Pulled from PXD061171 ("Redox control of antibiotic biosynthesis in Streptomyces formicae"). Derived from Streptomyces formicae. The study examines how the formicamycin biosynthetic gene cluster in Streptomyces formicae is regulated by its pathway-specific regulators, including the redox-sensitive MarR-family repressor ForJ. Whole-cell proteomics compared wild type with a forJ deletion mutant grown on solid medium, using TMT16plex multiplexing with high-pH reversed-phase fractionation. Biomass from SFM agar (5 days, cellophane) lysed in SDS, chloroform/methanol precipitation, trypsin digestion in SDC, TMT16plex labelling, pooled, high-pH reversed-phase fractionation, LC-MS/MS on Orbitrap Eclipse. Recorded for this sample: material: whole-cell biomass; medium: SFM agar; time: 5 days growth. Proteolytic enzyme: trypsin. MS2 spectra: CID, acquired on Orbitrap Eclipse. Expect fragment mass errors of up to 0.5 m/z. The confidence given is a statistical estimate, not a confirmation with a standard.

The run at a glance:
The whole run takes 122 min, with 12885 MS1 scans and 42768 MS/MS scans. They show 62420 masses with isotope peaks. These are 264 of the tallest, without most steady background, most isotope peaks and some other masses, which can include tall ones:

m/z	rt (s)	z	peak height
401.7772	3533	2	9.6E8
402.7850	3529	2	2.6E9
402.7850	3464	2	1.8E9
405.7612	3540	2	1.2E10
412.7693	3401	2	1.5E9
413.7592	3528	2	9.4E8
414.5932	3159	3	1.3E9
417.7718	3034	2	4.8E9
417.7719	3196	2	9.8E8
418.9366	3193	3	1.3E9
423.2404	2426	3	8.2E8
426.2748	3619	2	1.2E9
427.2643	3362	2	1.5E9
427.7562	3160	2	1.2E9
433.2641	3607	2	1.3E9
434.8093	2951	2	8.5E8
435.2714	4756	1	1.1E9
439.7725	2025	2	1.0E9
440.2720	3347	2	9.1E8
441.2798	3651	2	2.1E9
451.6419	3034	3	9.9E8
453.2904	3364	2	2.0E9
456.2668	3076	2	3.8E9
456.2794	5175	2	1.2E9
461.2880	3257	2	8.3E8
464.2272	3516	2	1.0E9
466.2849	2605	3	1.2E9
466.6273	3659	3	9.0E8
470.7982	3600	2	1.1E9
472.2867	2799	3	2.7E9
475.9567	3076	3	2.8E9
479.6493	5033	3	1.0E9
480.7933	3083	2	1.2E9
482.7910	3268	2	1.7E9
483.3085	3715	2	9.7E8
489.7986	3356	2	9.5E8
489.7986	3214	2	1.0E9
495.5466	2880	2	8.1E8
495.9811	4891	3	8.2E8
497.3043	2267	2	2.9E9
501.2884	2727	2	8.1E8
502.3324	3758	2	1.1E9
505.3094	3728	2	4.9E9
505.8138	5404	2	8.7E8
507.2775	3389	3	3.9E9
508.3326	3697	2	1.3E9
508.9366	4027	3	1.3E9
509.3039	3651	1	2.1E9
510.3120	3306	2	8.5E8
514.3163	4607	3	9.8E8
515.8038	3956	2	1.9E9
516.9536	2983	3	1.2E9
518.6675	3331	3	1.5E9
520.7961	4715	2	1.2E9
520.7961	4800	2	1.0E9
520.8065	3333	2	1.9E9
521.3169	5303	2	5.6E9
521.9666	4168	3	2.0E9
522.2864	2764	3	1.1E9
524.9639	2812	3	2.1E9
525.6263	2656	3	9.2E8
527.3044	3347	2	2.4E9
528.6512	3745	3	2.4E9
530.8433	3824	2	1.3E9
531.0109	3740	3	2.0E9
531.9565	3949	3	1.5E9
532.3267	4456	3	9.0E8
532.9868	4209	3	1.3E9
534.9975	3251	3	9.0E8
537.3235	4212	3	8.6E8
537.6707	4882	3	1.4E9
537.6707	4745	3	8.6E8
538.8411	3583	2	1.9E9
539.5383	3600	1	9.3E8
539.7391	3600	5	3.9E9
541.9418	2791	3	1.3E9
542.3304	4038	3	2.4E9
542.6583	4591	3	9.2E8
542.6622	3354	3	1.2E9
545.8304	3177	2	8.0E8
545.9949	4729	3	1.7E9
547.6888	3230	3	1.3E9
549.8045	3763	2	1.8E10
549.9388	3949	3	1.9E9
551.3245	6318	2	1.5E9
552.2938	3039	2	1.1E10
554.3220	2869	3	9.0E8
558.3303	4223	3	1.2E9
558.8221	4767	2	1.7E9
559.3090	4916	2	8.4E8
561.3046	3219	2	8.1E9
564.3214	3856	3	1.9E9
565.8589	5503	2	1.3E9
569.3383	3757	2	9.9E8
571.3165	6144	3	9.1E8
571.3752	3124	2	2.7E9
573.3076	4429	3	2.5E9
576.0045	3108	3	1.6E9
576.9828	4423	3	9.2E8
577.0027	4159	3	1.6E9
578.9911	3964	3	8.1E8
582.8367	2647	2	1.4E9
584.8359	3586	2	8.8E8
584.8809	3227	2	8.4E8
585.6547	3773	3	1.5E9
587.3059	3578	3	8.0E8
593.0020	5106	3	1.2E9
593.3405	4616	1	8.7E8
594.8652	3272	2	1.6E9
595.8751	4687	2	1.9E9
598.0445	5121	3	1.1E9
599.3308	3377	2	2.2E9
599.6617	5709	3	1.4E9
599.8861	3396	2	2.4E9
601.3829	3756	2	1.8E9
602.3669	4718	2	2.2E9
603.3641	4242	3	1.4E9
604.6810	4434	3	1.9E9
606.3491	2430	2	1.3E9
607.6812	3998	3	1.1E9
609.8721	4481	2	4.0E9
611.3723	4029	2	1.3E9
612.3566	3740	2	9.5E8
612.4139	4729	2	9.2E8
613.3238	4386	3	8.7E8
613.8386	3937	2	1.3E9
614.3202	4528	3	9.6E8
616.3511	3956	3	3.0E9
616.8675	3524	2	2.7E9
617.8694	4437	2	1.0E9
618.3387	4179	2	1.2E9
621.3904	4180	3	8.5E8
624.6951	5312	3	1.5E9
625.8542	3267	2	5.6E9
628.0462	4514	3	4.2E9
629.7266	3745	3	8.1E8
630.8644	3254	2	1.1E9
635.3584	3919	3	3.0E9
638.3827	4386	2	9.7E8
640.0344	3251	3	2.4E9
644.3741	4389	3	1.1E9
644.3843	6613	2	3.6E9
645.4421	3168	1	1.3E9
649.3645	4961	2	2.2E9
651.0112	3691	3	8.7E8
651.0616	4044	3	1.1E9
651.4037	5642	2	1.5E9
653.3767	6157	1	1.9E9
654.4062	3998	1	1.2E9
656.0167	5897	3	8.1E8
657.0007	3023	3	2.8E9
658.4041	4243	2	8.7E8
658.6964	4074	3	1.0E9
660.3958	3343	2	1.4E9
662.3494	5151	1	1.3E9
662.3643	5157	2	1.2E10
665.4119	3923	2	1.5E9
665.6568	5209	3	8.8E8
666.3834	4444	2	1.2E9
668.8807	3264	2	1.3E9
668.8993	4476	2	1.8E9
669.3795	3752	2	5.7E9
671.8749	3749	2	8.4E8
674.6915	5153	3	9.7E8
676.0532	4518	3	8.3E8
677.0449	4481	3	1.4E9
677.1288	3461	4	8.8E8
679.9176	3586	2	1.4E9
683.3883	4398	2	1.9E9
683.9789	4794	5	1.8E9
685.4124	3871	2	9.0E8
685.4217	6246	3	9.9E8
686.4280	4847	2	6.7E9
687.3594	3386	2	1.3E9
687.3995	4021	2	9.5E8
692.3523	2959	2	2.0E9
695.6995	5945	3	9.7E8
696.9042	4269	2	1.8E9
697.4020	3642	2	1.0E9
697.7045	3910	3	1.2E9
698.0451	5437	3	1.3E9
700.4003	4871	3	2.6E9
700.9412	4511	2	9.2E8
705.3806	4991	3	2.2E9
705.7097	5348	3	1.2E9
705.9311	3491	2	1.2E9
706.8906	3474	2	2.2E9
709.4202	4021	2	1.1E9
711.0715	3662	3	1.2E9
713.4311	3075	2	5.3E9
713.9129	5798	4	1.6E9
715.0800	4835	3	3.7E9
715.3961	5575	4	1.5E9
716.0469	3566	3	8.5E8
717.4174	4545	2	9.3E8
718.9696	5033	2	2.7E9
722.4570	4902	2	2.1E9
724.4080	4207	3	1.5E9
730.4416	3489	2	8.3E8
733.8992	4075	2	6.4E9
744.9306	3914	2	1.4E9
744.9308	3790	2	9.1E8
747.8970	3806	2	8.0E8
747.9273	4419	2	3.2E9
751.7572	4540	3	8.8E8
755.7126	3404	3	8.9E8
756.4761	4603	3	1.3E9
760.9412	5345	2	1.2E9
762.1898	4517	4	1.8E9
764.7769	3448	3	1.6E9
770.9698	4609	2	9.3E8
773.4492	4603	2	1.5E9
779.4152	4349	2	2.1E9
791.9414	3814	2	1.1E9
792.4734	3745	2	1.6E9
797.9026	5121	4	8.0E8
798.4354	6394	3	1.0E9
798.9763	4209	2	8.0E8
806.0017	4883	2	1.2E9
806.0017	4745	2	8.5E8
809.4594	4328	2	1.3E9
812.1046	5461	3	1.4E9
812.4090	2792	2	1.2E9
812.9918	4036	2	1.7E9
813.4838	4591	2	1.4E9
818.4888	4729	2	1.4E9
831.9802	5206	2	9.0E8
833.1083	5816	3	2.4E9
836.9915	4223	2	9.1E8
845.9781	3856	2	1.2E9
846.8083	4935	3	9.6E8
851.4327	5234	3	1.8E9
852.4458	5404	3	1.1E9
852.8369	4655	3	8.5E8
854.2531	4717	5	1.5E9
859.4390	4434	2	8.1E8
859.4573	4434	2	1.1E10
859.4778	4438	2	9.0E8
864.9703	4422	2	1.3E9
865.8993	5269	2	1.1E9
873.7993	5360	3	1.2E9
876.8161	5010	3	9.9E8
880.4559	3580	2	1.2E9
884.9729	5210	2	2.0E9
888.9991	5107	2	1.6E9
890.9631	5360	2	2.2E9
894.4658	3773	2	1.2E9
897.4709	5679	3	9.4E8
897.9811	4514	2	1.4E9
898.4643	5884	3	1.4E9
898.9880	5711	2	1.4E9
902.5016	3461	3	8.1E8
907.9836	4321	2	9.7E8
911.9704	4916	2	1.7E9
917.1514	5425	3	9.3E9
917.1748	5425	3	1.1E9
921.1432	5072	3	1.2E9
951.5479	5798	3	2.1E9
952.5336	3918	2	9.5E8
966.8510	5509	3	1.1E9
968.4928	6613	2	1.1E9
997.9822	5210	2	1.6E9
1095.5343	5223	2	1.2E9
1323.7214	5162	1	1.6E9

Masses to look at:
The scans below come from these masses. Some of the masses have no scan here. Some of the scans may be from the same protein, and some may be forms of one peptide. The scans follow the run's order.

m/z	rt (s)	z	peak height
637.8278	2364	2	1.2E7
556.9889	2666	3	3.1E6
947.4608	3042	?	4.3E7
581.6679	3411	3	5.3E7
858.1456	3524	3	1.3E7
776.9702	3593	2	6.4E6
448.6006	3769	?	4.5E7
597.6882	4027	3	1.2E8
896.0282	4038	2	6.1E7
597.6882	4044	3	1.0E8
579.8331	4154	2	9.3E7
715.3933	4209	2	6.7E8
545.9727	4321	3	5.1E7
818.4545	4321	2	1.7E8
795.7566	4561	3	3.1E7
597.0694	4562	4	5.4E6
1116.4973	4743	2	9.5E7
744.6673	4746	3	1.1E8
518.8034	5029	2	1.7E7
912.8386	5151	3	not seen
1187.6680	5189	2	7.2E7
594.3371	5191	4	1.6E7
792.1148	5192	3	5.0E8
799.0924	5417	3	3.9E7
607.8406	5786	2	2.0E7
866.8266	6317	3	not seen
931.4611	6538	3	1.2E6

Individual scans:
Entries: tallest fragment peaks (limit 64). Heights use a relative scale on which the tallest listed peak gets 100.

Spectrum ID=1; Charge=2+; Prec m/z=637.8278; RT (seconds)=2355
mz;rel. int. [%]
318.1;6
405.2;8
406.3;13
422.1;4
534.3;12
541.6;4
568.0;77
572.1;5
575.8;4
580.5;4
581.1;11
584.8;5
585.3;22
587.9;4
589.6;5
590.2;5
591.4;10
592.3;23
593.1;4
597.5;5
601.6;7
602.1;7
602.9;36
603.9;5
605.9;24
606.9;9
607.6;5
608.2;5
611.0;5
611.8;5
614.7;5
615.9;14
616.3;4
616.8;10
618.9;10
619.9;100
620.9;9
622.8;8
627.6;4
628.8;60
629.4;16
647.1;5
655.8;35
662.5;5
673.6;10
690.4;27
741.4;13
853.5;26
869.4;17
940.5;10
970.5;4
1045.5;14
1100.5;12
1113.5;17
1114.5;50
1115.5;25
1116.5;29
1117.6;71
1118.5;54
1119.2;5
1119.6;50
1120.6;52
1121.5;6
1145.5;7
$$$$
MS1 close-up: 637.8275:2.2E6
Peak assignments: 422.1 y3; 585.3 y4; 741.4 y6; 869.4 y7; 406.3 b1; 534.3 b2; 591.4 b3; 690.4 b4; 853.5 b5; 940.5 b6; 1100.5 b7; 318.1 y2-17; 405.2 y3-17; 662.5 a4; 628.8 precursor-18^2+
Hits:
1. (+304.21)-TQGVYSC(+57.02)R: 0.99
Source protein: peptide-methionine (R)-S-oxide reductase (KY5_6259, A0A291QIC4)

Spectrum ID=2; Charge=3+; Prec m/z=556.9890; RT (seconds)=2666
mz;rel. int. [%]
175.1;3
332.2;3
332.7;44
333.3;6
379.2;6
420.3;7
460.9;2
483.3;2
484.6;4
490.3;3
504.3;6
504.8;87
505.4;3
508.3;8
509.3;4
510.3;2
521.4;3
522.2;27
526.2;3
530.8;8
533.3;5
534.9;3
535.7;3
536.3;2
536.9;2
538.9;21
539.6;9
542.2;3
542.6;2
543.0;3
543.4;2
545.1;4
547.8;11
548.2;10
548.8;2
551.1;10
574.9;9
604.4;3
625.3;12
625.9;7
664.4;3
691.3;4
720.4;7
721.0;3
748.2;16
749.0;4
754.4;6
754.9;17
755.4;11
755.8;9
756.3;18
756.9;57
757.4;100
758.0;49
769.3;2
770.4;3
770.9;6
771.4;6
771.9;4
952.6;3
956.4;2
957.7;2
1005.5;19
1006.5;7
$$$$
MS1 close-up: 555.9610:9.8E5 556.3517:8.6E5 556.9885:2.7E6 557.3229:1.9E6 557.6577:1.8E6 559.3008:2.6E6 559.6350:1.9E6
Peak assignments: 175.1 y1; 664.4 y3; 332.7 y3^2+; 625.3 y9^2+; 420.3 b1; 604.4 b3; 1005.5 b7; 748.2 b9^2+; 551.1 precursor-18^3+; 1006.5 b7 isotope
Hits:
1. (+304.21)-DIAQSADGK(+304.21)R: 0.85
Source protein: Ig-like domain repeat protein (KY5_5117, A0A291QFC0)

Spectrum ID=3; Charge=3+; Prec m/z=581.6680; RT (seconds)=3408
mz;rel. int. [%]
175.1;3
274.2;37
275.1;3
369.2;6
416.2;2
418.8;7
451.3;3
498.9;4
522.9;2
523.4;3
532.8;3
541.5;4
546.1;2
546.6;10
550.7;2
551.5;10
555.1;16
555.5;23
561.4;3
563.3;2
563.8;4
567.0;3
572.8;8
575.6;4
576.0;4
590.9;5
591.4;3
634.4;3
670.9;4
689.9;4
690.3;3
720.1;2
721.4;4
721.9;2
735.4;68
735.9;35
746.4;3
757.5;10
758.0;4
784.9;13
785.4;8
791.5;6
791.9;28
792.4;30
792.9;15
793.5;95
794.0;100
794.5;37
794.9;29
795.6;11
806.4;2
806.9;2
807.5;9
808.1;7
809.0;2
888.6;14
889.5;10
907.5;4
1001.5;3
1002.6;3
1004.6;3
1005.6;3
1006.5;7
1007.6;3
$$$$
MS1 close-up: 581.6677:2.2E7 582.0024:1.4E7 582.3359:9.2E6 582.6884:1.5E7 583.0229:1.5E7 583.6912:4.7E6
Peak assignments: 175.1 y1; 274.2 y2; 563.3 y4; 634.4 y5; 907.5 y7; 1006.5 y8; 555.5 b4^2+; 590.9 b5^2+; 670.9 b6^2+; 735.4 b7^2+; 784.9 b8^2+; 546.6 b4-18^2+; 1007.6 y8 isotope
Hits:
1. (+304.21)-K(+304.21)VC(+57.02)LAC(+57.02)EVR: 0.99
Source protein: Transcriptional regulator WhiB (whiB, A0ABY3WVM3)

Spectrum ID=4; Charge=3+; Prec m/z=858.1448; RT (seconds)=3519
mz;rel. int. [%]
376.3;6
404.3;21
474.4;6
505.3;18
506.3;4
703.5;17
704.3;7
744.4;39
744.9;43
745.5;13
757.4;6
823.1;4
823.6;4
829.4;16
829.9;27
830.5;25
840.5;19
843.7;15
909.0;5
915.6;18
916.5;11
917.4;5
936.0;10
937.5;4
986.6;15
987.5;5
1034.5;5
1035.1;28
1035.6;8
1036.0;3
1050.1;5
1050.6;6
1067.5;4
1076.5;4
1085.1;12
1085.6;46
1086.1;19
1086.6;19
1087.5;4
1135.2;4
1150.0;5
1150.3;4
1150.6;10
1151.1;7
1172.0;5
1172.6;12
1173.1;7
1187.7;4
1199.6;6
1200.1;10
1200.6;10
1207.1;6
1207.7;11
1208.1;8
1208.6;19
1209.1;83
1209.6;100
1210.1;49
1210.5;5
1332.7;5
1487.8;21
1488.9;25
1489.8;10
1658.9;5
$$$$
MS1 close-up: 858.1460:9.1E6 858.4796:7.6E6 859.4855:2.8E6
Peak assignments: 757.4 y7; 1487.8 y12; 744.4 y12^2+; 829.9 y14^2+; 936.0 y16^2+; 1034.5 y18^2+; 1085.1 y19^2+; 404.3 b1; 505.3 b2; 703.5 b4; 915.6 b6; 986.6 b7; 937.5 b14^2+; 1050.1 b16^2+; 1086.1 b17^2+; 1150.3 b18^2+; 1200.1 b19^2+; 1172.6 y8-17; 376.3 a1; 506.3 b2 isotope; 704.3 b4 isotope; 916.5 b6 isotope; 987.5 b7 isotope
Hits:
1. (+304.21)-VTPTPDAVPGSGK(+304.21)GPEAEVR: 0.99
Source protein: Putative secreted alkaline phosphatase (KY5_2046, A0A291Q6J6)

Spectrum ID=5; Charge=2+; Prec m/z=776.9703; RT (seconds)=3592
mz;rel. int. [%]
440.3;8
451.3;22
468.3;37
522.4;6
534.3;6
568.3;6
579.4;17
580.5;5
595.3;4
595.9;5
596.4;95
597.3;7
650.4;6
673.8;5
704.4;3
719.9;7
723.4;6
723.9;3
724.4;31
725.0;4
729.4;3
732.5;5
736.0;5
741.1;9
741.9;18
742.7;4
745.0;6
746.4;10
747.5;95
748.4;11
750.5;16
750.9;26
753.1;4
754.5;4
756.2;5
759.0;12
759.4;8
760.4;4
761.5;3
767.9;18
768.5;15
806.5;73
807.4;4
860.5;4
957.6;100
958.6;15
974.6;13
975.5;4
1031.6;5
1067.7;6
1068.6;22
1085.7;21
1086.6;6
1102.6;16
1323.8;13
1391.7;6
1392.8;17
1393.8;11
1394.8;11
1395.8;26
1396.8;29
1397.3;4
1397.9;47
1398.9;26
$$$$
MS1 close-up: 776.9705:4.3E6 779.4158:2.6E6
Peak assignments: 451.3 y1; 522.4 y2; 650.4 y4; 747.5 y5; 957.6 y7; 1085.7 y8; 468.3 b1; 596.4 b2; 806.5 b4; 974.6 b6; 1031.6 b7; 1102.6 b8; 1067.7 y8-18; 1068.6 y8-17; 440.3 a1; 568.3 a2; 579.4 y3 or b2-17; 767.9 precursor-18^2+; 597.3 b2 isotope; 748.4 y5 isotope; 807.4 b4 isotope; 958.6 y7 isotope; 975.5 b6 isotope; 1086.6 y8 isotope
Hits:
1. (+304.21)-YQPLPAGAK(+304.21): 0.99
Source protein: Ig-like domain repeat protein (KY5_5117, A0A291QFC0)

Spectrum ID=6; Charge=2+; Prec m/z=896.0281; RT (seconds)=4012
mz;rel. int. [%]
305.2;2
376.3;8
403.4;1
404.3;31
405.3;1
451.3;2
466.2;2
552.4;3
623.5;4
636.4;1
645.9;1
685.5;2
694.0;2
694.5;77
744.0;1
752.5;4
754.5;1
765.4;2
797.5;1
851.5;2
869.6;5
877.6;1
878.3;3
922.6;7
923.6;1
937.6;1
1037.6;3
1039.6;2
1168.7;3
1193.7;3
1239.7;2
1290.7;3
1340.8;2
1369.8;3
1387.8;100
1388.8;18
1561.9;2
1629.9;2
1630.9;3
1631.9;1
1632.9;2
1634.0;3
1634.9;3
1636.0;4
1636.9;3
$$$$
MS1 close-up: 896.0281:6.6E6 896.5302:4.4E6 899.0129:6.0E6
Peak assignments: 451.3 y1; 552.4 y2; 623.5 y3; 752.5 y4; 1037.6 y7; 1193.7 y9; 1290.7 y10; 1387.8 y11; 694.5 y11^2+; 404.3 b1; 754.5 b5; 869.6 b6; 1039.6 b8; 1168.7 b9; 1239.7 b10; 1340.8 b11; 1369.8 y11-18; 376.3 a1; 405.3 b1 isotope; 1388.8 y11 isotope
Hits:
1. (+304.21)-VPPGVDAVEATK(+304.21): 0.99
Source protein: Catalyzes the cleavage of p-aminobenzoyl-glutamate to p-aminobenzoate and glutamate, subunit A (KY5_0868, A0A291Q315)

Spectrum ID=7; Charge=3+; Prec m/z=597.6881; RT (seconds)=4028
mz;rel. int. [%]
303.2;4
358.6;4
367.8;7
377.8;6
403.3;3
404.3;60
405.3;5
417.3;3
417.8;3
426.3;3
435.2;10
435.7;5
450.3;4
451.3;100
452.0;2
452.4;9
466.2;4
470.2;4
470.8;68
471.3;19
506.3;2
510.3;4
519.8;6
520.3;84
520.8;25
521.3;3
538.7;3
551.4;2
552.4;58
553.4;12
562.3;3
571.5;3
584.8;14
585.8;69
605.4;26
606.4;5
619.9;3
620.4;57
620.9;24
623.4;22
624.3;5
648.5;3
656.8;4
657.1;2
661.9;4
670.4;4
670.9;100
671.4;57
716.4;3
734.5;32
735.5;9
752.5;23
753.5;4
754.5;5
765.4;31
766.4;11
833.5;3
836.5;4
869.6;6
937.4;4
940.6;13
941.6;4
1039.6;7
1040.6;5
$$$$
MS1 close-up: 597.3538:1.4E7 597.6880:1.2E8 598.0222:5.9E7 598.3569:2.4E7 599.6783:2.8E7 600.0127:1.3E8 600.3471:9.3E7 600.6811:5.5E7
The same neutral mass as scan 6, in a different charge state and at about the same time. Recurring here: that scan's b1, b5, b6, b8, y1, y2, y3 and y4.
Peak assignments: 451.3 y1; 552.4 y2; 623.4 y3; 752.5 y4; 404.3 b1; 754.5 b5; 869.6 b6; 435.2 b6^2+; 940.6 b7; 470.8 b7^2+; 1039.6 b8; 520.3 b8^2+; 584.8 b9^2+; 620.4 b10^2+; 670.9 b11^2+; 605.4 y3-18; 734.5 y4-18; 833.5 y5-18; 405.3 b1 isotope; 553.4 y2 isotope; 624.3 y3 isotope; 753.5 y4 isotope; 941.6 b7 isotope; 1040.6 b8 isotope
Hits:
1. (+304.21)-VPPGVDAVEATK(+304.21): 0.99
Source protein: Catalyzes the cleavage of p-aminobenzoyl-glutamate to p-aminobenzoate and glutamate, subunit A (KY5_0868, A0A291Q315)

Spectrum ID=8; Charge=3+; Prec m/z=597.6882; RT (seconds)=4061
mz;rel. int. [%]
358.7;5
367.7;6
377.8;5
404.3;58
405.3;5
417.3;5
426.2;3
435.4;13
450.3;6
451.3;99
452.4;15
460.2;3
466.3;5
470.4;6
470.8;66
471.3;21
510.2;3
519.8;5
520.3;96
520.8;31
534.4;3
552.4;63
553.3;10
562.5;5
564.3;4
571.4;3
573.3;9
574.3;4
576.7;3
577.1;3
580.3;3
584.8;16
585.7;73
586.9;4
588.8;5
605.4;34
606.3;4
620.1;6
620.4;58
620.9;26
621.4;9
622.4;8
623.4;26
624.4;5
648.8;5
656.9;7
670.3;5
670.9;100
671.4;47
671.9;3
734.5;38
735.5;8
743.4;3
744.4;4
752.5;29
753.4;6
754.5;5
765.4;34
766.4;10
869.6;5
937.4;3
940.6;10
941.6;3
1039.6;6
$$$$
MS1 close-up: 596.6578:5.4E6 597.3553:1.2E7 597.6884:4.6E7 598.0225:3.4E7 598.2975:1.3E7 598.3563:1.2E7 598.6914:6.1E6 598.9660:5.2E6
The same precursor as scan 7. Shared peaks include scan 7's b8^2+, b9^2+, b10^2+, b11^2+, y1, y2, y3 and y4.
Peak assignments: 451.3 y1; 552.4 y2; 623.4 y3; 752.5 y4; 404.3 b1; 869.6 b6; 435.4 b6^2+; 940.6 b7; 470.8 b7^2+; 1039.6 b8; 520.3 b8^2+; 584.8 b9^2+; 620.4 b10^2+; 670.9 b11^2+; 534.4 y2-18; 605.4 y3-18; 734.5 y4-18; 405.3 b1 isotope; 452.4 y1 isotope; 553.3 y2 isotope; 606.3 y3-18 isotope; 624.4 y3 isotope; 735.5 y4-18 isotope; 753.4 y4 isotope; 941.6 b7 isotope
Hits:
1. (+304.21)-VPPGVDAVEATK(+304.21): 0.99
Source protein: Catalyzes the cleavage of p-aminobenzoyl-glutamate to p-aminobenzoate and glutamate, subunit A (KY5_0868, A0A291Q315)

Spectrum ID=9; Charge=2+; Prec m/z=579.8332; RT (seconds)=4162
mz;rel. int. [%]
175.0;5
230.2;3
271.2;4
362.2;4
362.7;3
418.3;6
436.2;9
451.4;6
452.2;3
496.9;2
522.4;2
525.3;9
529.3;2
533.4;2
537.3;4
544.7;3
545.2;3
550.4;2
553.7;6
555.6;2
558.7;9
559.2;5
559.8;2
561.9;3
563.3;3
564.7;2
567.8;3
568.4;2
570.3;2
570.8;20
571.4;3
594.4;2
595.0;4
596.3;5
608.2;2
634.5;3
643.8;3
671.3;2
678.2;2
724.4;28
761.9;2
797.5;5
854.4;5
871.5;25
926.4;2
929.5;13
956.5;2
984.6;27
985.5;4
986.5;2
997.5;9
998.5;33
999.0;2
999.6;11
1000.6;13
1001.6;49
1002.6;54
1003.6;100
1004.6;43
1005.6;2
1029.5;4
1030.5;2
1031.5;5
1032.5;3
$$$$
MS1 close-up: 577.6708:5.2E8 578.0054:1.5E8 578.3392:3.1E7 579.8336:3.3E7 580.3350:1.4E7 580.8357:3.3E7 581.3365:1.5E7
Peak assignments: 175.0 y1; 563.3 y4; 634.5 y5; 797.5 y6; 362.2 b1; 525.3 b2; 596.3 b3; 724.4 b4; 871.5 b5; 984.6 b6; 271.2 y2-17; 418.3 y3-17; 854.4 b5-17; 568.4 a3; 956.5 a6; 570.8 precursor-18^2+; 985.5 b6 isotope
Hits:
1. (+304.21)-GYAQFLR: 0.99
Source protein: Isovaleryl-CoA dehydrogenase (KY5_2919, A0A291Q8X0)

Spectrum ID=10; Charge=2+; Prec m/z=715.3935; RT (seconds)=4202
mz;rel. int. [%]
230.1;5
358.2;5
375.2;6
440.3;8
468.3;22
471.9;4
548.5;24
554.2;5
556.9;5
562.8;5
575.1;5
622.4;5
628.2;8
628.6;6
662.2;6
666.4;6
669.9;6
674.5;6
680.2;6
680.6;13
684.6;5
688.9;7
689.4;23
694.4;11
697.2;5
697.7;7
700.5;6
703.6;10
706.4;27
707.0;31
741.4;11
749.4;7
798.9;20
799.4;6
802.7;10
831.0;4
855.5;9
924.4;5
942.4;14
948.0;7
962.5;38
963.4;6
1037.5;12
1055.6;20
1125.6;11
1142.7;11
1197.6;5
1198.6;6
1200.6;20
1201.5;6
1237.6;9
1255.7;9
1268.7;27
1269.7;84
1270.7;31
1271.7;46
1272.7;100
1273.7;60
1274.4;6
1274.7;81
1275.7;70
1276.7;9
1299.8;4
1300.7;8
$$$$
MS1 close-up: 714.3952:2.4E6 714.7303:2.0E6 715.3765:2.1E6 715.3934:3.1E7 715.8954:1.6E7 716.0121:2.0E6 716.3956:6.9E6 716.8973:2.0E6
Peak assignments: 375.2 y3; 689.4 y6; 802.7 y7; 962.5 y8; 468.3 b1; 628.2 b2; 741.4 b3; 855.5 b4; 942.4 b5; 1055.6 b6; 1142.7 b7; 1255.7 b8; 358.2 y3-17; 924.4 b5-18; 1037.5 b6-18; 1125.6 b7-17; 1237.6 b8-18; 440.3 a1; 706.4 precursor-18^2+; 963.4 y8 isotope
Hits:
1. (+304.21)-YC(+57.02)INSISLR: 0.99
Source protein: peptide-methionine (R)-S-oxide reductase (KY5_6259, A0A291QIC4)

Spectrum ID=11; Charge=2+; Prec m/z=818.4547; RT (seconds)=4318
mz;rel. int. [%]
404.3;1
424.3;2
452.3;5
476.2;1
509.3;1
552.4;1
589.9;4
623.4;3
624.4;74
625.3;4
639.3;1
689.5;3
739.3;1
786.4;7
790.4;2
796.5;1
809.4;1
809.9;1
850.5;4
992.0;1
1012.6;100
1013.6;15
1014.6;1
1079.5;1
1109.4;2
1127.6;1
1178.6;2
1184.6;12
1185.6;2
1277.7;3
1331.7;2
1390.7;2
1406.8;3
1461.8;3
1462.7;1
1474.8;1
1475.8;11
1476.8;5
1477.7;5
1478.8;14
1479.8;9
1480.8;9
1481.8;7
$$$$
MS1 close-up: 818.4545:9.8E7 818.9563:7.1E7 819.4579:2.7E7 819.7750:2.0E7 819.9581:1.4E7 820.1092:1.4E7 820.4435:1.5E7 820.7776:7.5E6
Peak assignments: 786.4 y7; 1012.6 y9; 1184.6 y11; 452.3 b1; 509.3 b2; 624.4 b3; 850.5 b5; 1079.5 b7; 1178.6 b8; 1277.7 b9; 1390.7 b10; 1461.8 b11; 424.3 a1; 625.3 b3 isotope; 1013.6 y9 isotope; 1185.6 y11 isotope; 1462.7 b11 isotope
Hits:
1. (+304.21)-FGDPETQVVLAR: 0.99
Source protein: Phosphoribosylamine--glycine ligase (purD, A0A291QBS9)

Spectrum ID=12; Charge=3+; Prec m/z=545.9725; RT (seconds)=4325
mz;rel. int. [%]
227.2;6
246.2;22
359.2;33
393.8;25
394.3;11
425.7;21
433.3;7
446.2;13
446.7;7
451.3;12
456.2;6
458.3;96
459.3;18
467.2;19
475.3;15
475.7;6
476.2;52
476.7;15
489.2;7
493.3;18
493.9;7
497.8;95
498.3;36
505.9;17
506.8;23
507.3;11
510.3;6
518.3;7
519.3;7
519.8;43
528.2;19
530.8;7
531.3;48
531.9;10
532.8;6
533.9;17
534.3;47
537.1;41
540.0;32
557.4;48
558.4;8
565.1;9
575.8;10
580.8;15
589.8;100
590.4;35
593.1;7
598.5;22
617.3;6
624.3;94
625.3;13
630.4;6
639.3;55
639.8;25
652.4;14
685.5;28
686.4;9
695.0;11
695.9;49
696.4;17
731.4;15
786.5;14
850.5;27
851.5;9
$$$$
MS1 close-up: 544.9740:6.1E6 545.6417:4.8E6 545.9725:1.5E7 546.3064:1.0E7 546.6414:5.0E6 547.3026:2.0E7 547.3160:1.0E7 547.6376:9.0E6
Same neutral mass as scan 11, at another charge and at about the same time. Shared peaks include that scan's b3, b5 and y7.
Peak assignments: 246.2 y2; 359.2 y3; 458.3 y4; 557.4 y5; 685.5 y6; 786.5 y7; 393.8 y7^2+; 506.8 y9^2+; 593.1 y11^2+; 624.3 b3; 850.5 b5; 476.2 b6^2+; 589.8 b8^2+; 639.3 b9^2+; 695.9 b10^2+; 731.4 b11^2+; 531.3 b7-18^2+; 580.8 b8-18^2+; 630.4 b9-18^2+; 540.0 precursor-18^3+; 459.3 y4 isotope; 558.4 y5 isotope; 625.3 b3 isotope; 686.4 y6 isotope; 851.5 b5 isotope
Hits:
1. (+304.21)-FGDPETQVVLAR: 0.99
Source protein: Phosphoribosylamine--glycine ligase (purD, A0A291QBS9)

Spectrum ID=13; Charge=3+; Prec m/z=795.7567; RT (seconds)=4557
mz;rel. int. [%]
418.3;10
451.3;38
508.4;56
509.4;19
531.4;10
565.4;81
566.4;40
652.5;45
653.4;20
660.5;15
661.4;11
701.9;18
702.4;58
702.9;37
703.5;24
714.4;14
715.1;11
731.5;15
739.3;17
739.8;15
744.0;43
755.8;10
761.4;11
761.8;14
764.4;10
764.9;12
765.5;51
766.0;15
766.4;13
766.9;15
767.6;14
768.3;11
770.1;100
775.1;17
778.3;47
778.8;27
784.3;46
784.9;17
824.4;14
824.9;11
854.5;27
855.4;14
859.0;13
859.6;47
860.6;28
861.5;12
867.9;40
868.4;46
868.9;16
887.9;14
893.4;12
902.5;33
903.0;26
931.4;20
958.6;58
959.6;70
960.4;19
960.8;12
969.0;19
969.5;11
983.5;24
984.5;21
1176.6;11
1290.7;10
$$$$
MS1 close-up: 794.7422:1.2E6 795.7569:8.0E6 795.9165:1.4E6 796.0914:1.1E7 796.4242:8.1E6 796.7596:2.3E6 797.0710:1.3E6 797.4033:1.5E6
Peak assignments: 451.3 y1; 508.4 y2; 565.4 y3; 652.5 y4; 739.3 y5; 854.5 y6; 983.5 y7; 714.4 y11^2+; 418.3 b1; 531.4 b2; 660.5 b3; 731.5 b4; 859.6 b6; 958.6 b7; 702.4 b11^2+; 867.9 b14^2+; 509.4 y2 isotope; 566.4 y3 isotope; 653.4 y4 isotope; 855.4 y6 isotope; 860.6 b6 isotope
Hits:
1. (+304.21)-LLEAGAVGC(+57.02)NLEDSSGGK(+304.21): 0.99
Source protein: Putative carboxyvinyl-carboxyphosphonate phosphorylmutase (KY5_4925c, A0A291QER4)

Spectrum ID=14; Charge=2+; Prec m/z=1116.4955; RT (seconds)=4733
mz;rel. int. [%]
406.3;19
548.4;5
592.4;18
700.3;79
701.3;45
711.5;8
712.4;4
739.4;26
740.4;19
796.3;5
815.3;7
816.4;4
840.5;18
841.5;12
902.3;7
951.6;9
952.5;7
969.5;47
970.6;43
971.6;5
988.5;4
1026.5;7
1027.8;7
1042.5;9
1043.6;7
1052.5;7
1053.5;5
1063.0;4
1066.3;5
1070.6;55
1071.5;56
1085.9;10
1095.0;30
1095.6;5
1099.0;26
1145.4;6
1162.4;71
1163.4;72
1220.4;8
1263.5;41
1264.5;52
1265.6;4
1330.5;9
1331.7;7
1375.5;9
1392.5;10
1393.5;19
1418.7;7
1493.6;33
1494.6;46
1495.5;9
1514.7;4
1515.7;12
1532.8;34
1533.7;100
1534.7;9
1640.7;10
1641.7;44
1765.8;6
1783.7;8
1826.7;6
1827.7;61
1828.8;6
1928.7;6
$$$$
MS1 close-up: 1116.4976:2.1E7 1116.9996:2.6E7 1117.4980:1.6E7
Peak assignments: 700.3 y5; 815.3 y6; 902.3 y7; 1162.4 y9; 1263.5 y10; 1392.5 y11; 1493.6 y12; 1640.7 y13; 1826.7 y14; 406.3 b1; 592.4 b2; 739.4 b3; 840.5 b4; 969.5 b5; 1070.6 b6; 1330.5 b8; 1532.8 b10; 1145.4 y9-17; 1375.5 y11-17; 951.6 b5-18; 1052.5 b6-18; 1514.7 b10-18; 1515.7 b10-17; 1765.8 b12-17; 711.5 a3; 1042.5 a6; 701.3 y5 isotope; 816.4 y6 isotope; 841.5 b4 isotope; 1331.7 b8 isotope
Hits:
1. (+304.21)-TWFTETPYSDSYC(+57.02)DR: 0.99
Source protein: Ig-like domain repeat protein (KY5_5117, A0A291QFC0)

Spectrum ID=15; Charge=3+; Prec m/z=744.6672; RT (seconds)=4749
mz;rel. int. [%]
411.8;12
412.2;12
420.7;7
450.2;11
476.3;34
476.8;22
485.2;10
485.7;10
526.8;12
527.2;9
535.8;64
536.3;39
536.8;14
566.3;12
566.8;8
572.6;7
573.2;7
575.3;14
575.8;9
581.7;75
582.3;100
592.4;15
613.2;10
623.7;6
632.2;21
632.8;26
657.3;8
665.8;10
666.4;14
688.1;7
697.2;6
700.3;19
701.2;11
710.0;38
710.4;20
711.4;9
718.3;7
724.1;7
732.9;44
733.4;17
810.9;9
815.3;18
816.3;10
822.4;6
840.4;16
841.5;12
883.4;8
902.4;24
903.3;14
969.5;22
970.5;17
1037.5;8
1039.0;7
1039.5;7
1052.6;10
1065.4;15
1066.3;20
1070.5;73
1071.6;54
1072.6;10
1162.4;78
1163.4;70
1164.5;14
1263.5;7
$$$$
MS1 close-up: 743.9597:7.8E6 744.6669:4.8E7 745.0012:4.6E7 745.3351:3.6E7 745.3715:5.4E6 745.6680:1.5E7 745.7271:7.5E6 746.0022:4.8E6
Same neutral mass as scan 14, at another charge and at about the same time. The peaks in common include that scan's b4, b5, b6, y5, y6, y7, y9 and y10.
Peak assignments: 450.2 y3; 613.2 y4; 700.3 y5; 815.3 y6; 902.4 y7; 1065.4 y8; 1162.4 y9; 581.7 y9^2+; 1263.5 y10; 632.2 y10^2+; 697.2 y11^2+; 592.4 b2; 840.4 b4; 420.7 b4^2+; 969.5 b5; 1070.5 b6; 535.8 b6^2+; 665.8 b8^2+; 810.9 b11^2+; 822.4 b4-18; 1052.6 b6-18; 575.3 b7-18^2+ or b2-17; 701.2 y5 isotope; 816.3 y6 isotope; 903.3 y7 isotope; 970.5 b5 isotope; 1071.6 b6 isotope; 1163.4 y9 isotope
Hits:
1. (+304.21)-TWFTETPYSDSYC(+57.02)DR: 0.99
Source protein: Ig-like domain repeat protein (KY5_5117, A0A291QFC0)

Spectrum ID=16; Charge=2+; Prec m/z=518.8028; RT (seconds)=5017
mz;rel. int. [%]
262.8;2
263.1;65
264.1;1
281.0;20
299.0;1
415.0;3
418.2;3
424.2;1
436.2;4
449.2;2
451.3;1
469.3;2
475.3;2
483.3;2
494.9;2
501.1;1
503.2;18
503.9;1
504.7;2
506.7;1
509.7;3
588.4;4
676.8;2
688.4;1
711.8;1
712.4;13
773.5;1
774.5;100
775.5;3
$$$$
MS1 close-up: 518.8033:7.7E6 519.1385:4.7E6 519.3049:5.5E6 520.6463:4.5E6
Peak assignments: 263.1 y2; 418.2 b1; 588.4 b3; 774.5 b5; 503.2 y5-17; 509.7 precursor-18^2+; 775.5 b5 isotope
Hits:
1. (+304.21)-LVAGEPF: 0.85
Source protein: Isovaleryl-CoA dehydrogenase (KY5_2919, A0A291Q8X0)

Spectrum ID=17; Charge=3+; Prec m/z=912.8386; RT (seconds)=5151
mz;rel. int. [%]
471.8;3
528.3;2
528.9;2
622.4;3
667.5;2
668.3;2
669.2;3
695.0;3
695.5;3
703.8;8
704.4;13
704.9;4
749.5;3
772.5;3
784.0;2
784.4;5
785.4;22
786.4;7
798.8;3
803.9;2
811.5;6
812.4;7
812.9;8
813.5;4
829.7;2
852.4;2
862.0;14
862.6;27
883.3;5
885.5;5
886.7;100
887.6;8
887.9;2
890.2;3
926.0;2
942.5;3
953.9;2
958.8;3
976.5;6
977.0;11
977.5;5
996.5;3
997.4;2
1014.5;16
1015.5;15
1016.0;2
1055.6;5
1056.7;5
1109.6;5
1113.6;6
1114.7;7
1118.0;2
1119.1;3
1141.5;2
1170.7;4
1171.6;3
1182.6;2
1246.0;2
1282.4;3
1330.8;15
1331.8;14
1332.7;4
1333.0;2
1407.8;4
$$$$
Peak assignments: 785.4 y8; 1014.5 y11; 1113.6 y12; 703.8 y15^2+; 772.5 b5; 885.5 b6; 942.5 b7; 1055.6 b8; 1170.7 b9; 1330.8 b10; 862.0 b14^2+; 926.0 b16^2+; 977.0 b17^2+; 996.5 y11-18; 786.4 y8 isotope; 997.4 y11-18 isotope; 1171.6 b9 isotope; 1331.8 b10 isotope
Hits:
1. (+304.21)-PAVTVLGIDC(+57.02)PPVVGATPSVQAGAR: 0.90
Source protein: Catalyzes the cleavage of p-aminobenzoyl-glutamate to p-aminobenzoate and glutamate, subunit A (KY5_0868, A0A291Q315)

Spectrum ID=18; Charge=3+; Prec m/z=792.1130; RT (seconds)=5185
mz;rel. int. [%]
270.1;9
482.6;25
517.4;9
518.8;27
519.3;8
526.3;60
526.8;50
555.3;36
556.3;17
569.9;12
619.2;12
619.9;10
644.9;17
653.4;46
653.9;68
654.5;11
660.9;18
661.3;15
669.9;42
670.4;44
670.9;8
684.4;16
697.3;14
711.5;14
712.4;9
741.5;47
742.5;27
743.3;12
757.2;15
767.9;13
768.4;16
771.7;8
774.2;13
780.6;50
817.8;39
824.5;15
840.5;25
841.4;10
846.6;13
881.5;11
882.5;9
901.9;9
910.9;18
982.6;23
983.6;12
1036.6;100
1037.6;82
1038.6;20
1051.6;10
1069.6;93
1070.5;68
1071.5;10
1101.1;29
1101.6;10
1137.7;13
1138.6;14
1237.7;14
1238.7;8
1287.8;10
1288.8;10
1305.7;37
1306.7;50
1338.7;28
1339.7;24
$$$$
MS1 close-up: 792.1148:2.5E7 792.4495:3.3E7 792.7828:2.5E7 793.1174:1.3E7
Peak assignments: 555.3 y5; 684.4 y6; 741.5 y7; 840.5 y8; 1036.6 y10; 518.8 y10^2+; 1137.7 y11; 1305.7 y13; 653.4 y13^2+; 697.3 y14^2+; 711.5 b4; 824.5 b5; 881.5 b6; 982.6 b7; 1069.6 b8; 1237.7 b10; 619.2 b10^2+; 1338.7 b11; 670.4 b11^2+; 767.9 b13^2+; 817.8 b14^2+; 910.9 b16^2+; 1101.1 b20^2+; 1287.8 y13-18; 1051.6 b8-18; 660.9 b11-18^2+; 1138.6 a9; 556.3 y5 isotope; 742.5 y7 isotope; 841.4 y8 isotope; 983.6 b7 isotope; 1037.6 y10 isotope; 1070.5 b8 isotope; 1238.7 b10 isotope; 1288.8 y13-18 isotope; 1339.7 b11 isotope
Hits:
1. (+304.21)-FTGTLGTSPATPVVGEPLGIR: 0.99
Source protein: Ig-like domain repeat protein (KY5_5117, A0A291QFC0)

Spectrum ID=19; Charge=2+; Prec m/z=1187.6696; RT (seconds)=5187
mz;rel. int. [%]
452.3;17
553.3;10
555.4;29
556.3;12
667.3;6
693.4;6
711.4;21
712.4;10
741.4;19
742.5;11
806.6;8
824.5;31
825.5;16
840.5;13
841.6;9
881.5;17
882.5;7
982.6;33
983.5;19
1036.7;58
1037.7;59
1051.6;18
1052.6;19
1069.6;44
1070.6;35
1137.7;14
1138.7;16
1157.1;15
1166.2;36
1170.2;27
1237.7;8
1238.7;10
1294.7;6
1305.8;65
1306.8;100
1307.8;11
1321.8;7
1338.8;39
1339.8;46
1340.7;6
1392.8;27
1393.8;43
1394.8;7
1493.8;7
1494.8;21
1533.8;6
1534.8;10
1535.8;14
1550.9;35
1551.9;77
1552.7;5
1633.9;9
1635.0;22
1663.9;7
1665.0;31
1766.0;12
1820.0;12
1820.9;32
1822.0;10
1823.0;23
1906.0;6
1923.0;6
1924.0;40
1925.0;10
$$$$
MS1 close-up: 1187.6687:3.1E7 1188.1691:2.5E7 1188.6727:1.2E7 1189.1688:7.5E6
Same neutral mass as scan 18, at another charge and at about the same time. Shared peaks include that scan's b10, b11, y5, y7, y8, y10, y11 and y13.
Peak assignments: 555.4 y5; 741.4 y7; 840.5 y8; 1036.7 y10; 1137.7 y11; 1305.8 y13; 1392.8 y14; 1493.8 y15; 1550.9 y16; 1663.9 y17; 1923.0 y20; 452.3 b1; 553.3 b2; 711.4 b4; 824.5 b5; 881.5 b6; 982.6 b7; 1069.6 b8; 1237.7 b10; 1338.8 b11; 1534.8 b13; 1633.9 b14; 1820.0 b16; 667.3 y6-17; 1533.8 y16-17; 1906.0 y20-17; 693.4 b4-18; 806.6 b5-18; 1051.6 b8-18; 1052.6 b8-17; 1321.8 b11-17; 1138.7 a9; 556.3 y5 isotope; 712.4 b4 isotope; 742.5 y7 isotope; 825.5 b5 isotope; 882.5 b6 isotope; 983.5 b7 isotope; 1070.6 b8 isotope
Hits:
1. (+304.21)-FTGTLGTSPATPVVGEPLGIR: 0.99
Source protein: Ig-like domain repeat protein (KY5_5117, A0A291QFC0)

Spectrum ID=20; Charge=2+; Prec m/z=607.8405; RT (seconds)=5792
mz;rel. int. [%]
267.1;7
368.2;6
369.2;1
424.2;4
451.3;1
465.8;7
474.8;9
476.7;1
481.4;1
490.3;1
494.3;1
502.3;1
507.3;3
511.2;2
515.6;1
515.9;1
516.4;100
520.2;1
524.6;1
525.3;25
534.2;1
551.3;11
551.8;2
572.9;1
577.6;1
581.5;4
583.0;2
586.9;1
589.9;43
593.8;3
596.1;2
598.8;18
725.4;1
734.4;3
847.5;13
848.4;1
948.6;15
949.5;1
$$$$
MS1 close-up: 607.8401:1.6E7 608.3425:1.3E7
Peak assignments: 267.1 y2; 368.2 y3; 734.4 b4; 847.5 b5; 948.6 b6; 598.8 precursor-18^2+; 369.2 y3 isotope; 848.4 b5 isotope; 949.5 b6 isotope
Hits:
1. (+304.21)-ANPFLTTF: 0.99
Source protein: Ig-like domain repeat protein (KY5_5117, A0A291QFC0)

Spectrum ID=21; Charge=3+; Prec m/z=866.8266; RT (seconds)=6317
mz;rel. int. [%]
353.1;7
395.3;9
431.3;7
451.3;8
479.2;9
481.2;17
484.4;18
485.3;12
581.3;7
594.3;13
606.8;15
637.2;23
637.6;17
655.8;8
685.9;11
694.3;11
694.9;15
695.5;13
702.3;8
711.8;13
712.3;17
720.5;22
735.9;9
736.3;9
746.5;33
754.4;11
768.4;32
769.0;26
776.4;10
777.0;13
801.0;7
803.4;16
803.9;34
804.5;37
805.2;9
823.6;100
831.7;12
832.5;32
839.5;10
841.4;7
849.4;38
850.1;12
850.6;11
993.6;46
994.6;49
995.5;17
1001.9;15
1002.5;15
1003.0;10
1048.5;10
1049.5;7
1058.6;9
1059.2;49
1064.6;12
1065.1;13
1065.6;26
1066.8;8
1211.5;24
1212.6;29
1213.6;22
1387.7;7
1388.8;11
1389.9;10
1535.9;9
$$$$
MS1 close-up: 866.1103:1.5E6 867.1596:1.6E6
Peak assignments: 484.4 y4; 993.6 y9; 1064.6 y10; 1387.7 y13; 694.9 y13^2+; 776.4 y14^2+; 1048.5 b8; 1211.5 b9; 711.8 b11^2+; 768.4 b12^2+; 803.4 b13^2+; 1001.9 b17^2+; 1058.6 b18^2+; 1212.6 b21^2+; 702.3 b11-18^2+; 1049.5 b8 isotope
Hits:
1. (+304.21)-VAAGADC(+57.02)VYPILAPVEAIPVLR: 0.60
Source protein: Putative carboxyvinyl-carboxyphosphonate phosphorylmutase (KY5_4925c, A0A291QER4), if the peptide is right

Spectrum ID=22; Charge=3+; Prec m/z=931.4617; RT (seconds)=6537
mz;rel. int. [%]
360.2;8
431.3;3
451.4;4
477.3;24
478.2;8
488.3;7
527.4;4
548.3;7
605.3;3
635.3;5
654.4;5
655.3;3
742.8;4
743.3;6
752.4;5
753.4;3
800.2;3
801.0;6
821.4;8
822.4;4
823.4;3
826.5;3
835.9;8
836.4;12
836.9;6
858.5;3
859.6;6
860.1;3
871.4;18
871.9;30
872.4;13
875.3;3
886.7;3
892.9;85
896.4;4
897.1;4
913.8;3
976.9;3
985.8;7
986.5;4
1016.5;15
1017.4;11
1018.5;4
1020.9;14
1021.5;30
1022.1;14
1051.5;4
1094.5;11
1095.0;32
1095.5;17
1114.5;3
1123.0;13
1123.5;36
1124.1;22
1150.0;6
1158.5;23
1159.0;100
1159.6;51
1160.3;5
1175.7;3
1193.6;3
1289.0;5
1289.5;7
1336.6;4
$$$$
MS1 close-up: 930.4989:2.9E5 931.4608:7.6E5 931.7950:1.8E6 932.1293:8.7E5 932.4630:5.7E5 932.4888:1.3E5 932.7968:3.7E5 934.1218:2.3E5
Peak assignments: 477.3 y4; 548.3 y5; 605.3 y6; 752.4 y7; 1051.5 y10; 1193.6 y12; 654.4 b3; 1016.5 b6; 836.4 b12^2+; 871.9 b13^2+; 1021.5 b16^2+; 1095.0 b17^2+; 1123.5 b18^2+; 1159.0 b19^2+; 1095.5 b7-18; 527.4 a2; 478.2 y4 isotope; 753.4 y7 isotope; 1017.4 b6 isotope
Hits:
1. (+304.21)-SYVC(+57.02)TTPEEIDAALDAFGAPYVV: 0.90
Source protein: Phosphoribosylamine--glycine ligase (purD, A0A291QBS9)

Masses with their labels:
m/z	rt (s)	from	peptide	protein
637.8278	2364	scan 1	(+304.21)-TQGVYSC(+57.02)R	peptide-methionine (R)-S-oxide reductase (A0A291QIC4)
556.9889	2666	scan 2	(+304.21)-DIAQSADGK(+304.21)R	Ig-like domain repeat protein (A0A291QFC0)
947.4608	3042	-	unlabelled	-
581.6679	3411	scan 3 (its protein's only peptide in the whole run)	(+304.21)-K(+304.21)VC(+57.02)LAC(+57.02)EVR	whiB (rests on one peptide)
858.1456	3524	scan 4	(+304.21)-VTPTPDAVPGSGK(+304.21)GPEAEVR	Putative secreted alkaline phosphatase (A0A291Q6J6)
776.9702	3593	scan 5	(+304.21)-YQPLPAGAK(+304.21)	Ig-like domain repeat protein (A0A291QFC0)
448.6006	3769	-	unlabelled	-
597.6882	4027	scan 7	(+304.21)-VPPGVDAVEATK(+304.21)	Catalyzes the cleavage of p-aminobenzoyl-glutamate to p-aminobenzoate and glutamate, subunit A (A0A291Q315)
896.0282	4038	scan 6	(+304.21)-VPPGVDAVEATK(+304.21)	Catalyzes the cleavage of p-aminobenzoyl-glutamate to p-aminobenzoate and glutamate, subunit A (A0A291Q315)
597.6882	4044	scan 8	(+304.21)-VPPGVDAVEATK(+304.21)	Catalyzes the cleavage of p-aminobenzoyl-glutamate to p-aminobenzoate and glutamate, subunit A (A0A291Q315)
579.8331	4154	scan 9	(+304.21)-GYAQFLR	Isovaleryl-CoA dehydrogenase (A0A291Q8X0)
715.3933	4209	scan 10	(+304.21)-YC(+57.02)INSISLR	peptide-methionine (R)-S-oxide reductase (A0A291QIC4)
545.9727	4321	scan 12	(+304.21)-FGDPETQVVLAR	purD
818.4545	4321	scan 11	(+304.21)-FGDPETQVVLAR	purD
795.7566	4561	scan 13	(+304.21)-LLEAGAVGC(+57.02)NLEDSSGGK(+304.21)	Putative carboxyvinyl-carboxyphosphonate phosphorylmutase (A0A291QER4)
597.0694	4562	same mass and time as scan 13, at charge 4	(+304.21)-LLEAGAVGC(+57.02)NLEDSSGGK(+304.21)	Putative carboxyvinyl-carboxyphosphonate phosphorylmutase (A0A291QER4)
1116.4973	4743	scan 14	(+304.21)-TWFTETPYSDSYC(+57.02)DR	Ig-like domain repeat protein (A0A291QFC0)
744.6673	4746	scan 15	(+304.21)-TWFTETPYSDSYC(+57.02)DR	Ig-like domain repeat protein (A0A291QFC0)
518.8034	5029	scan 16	(+304.21)-LVAGEPF	Isovaleryl-CoA dehydrogenase (A0A291Q8X0)
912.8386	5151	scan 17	(+304.21)-PAVTVLGIDC(+57.02)PPVVGATPSVQAGAR	Catalyzes the cleavage of p-aminobenzoyl-glutamate to p-aminobenzoate and glutamate, subunit A (A0A291Q315)
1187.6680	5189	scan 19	(+304.21)-FTGTLGTSPATPVVGEPLGIR	Ig-like domain repeat protein (A0A291QFC0)
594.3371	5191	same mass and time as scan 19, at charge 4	(+304.21)-FTGTLGTSPATPVVGEPLGIR	Ig-like domain repeat protein (A0A291QFC0)
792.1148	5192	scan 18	(+304.21)-FTGTLGTSPATPVVGEPLGIR	Ig-like domain repeat protein (A0A291QFC0)
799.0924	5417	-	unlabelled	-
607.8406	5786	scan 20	(+304.21)-ANPFLTTF	Ig-like domain repeat protein (A0A291QFC0)
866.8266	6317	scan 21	(+304.21)-VAAGADC(+57.02)VYPILAPVEAIPVLR (uncertain)	Putative carboxyvinyl-carboxyphosphonate phosphorylmutase (A0A291QER4), if the peptide is right
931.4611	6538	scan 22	(+304.21)-SYVC(+57.02)TTPEEIDAALDAFGAPYVV	purD

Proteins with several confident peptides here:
- Scans 1 and 10: 2 peptides of peptide-methionine (R)-S-oxide reductase (KY5_6259, A0A291QIC4). These scans cover residues 42-49 and 121-129 of its 135 residues.
- Scans 2, 5, 14, 15, 18, 19 and 20: 5 peptides of Ig-like domain repeat protein (KY5_5117, A0A291QFC0). These scans cover residues 168-182, 231-238, 266-275, 300-308 and 401-421 of its 599 residues.
- Scans 6, 7, 8 and 17: 2 peptides of Catalyzes the cleavage of p-aminobenzoyl-glutamate to p-aminobenzoate and glutamate, subunit A (KY5_0868, A0A291Q315). These scans cover residues 292-316 and 323-334 of its 451 residues.
- Scans 9 and 16: 2 peptides of Isovaleryl-CoA dehydrogenase (KY5_2919, A0A291Q8X0). These scans cover residues 234-240 and 309-315 of its 384 residues.
- Scans 11, 12 and 22: 2 peptides of Phosphoribosylamine--glycine ligase (purD, A0A291QBS9). These scans cover residues 169-191 and 327-338 of its 480 residues.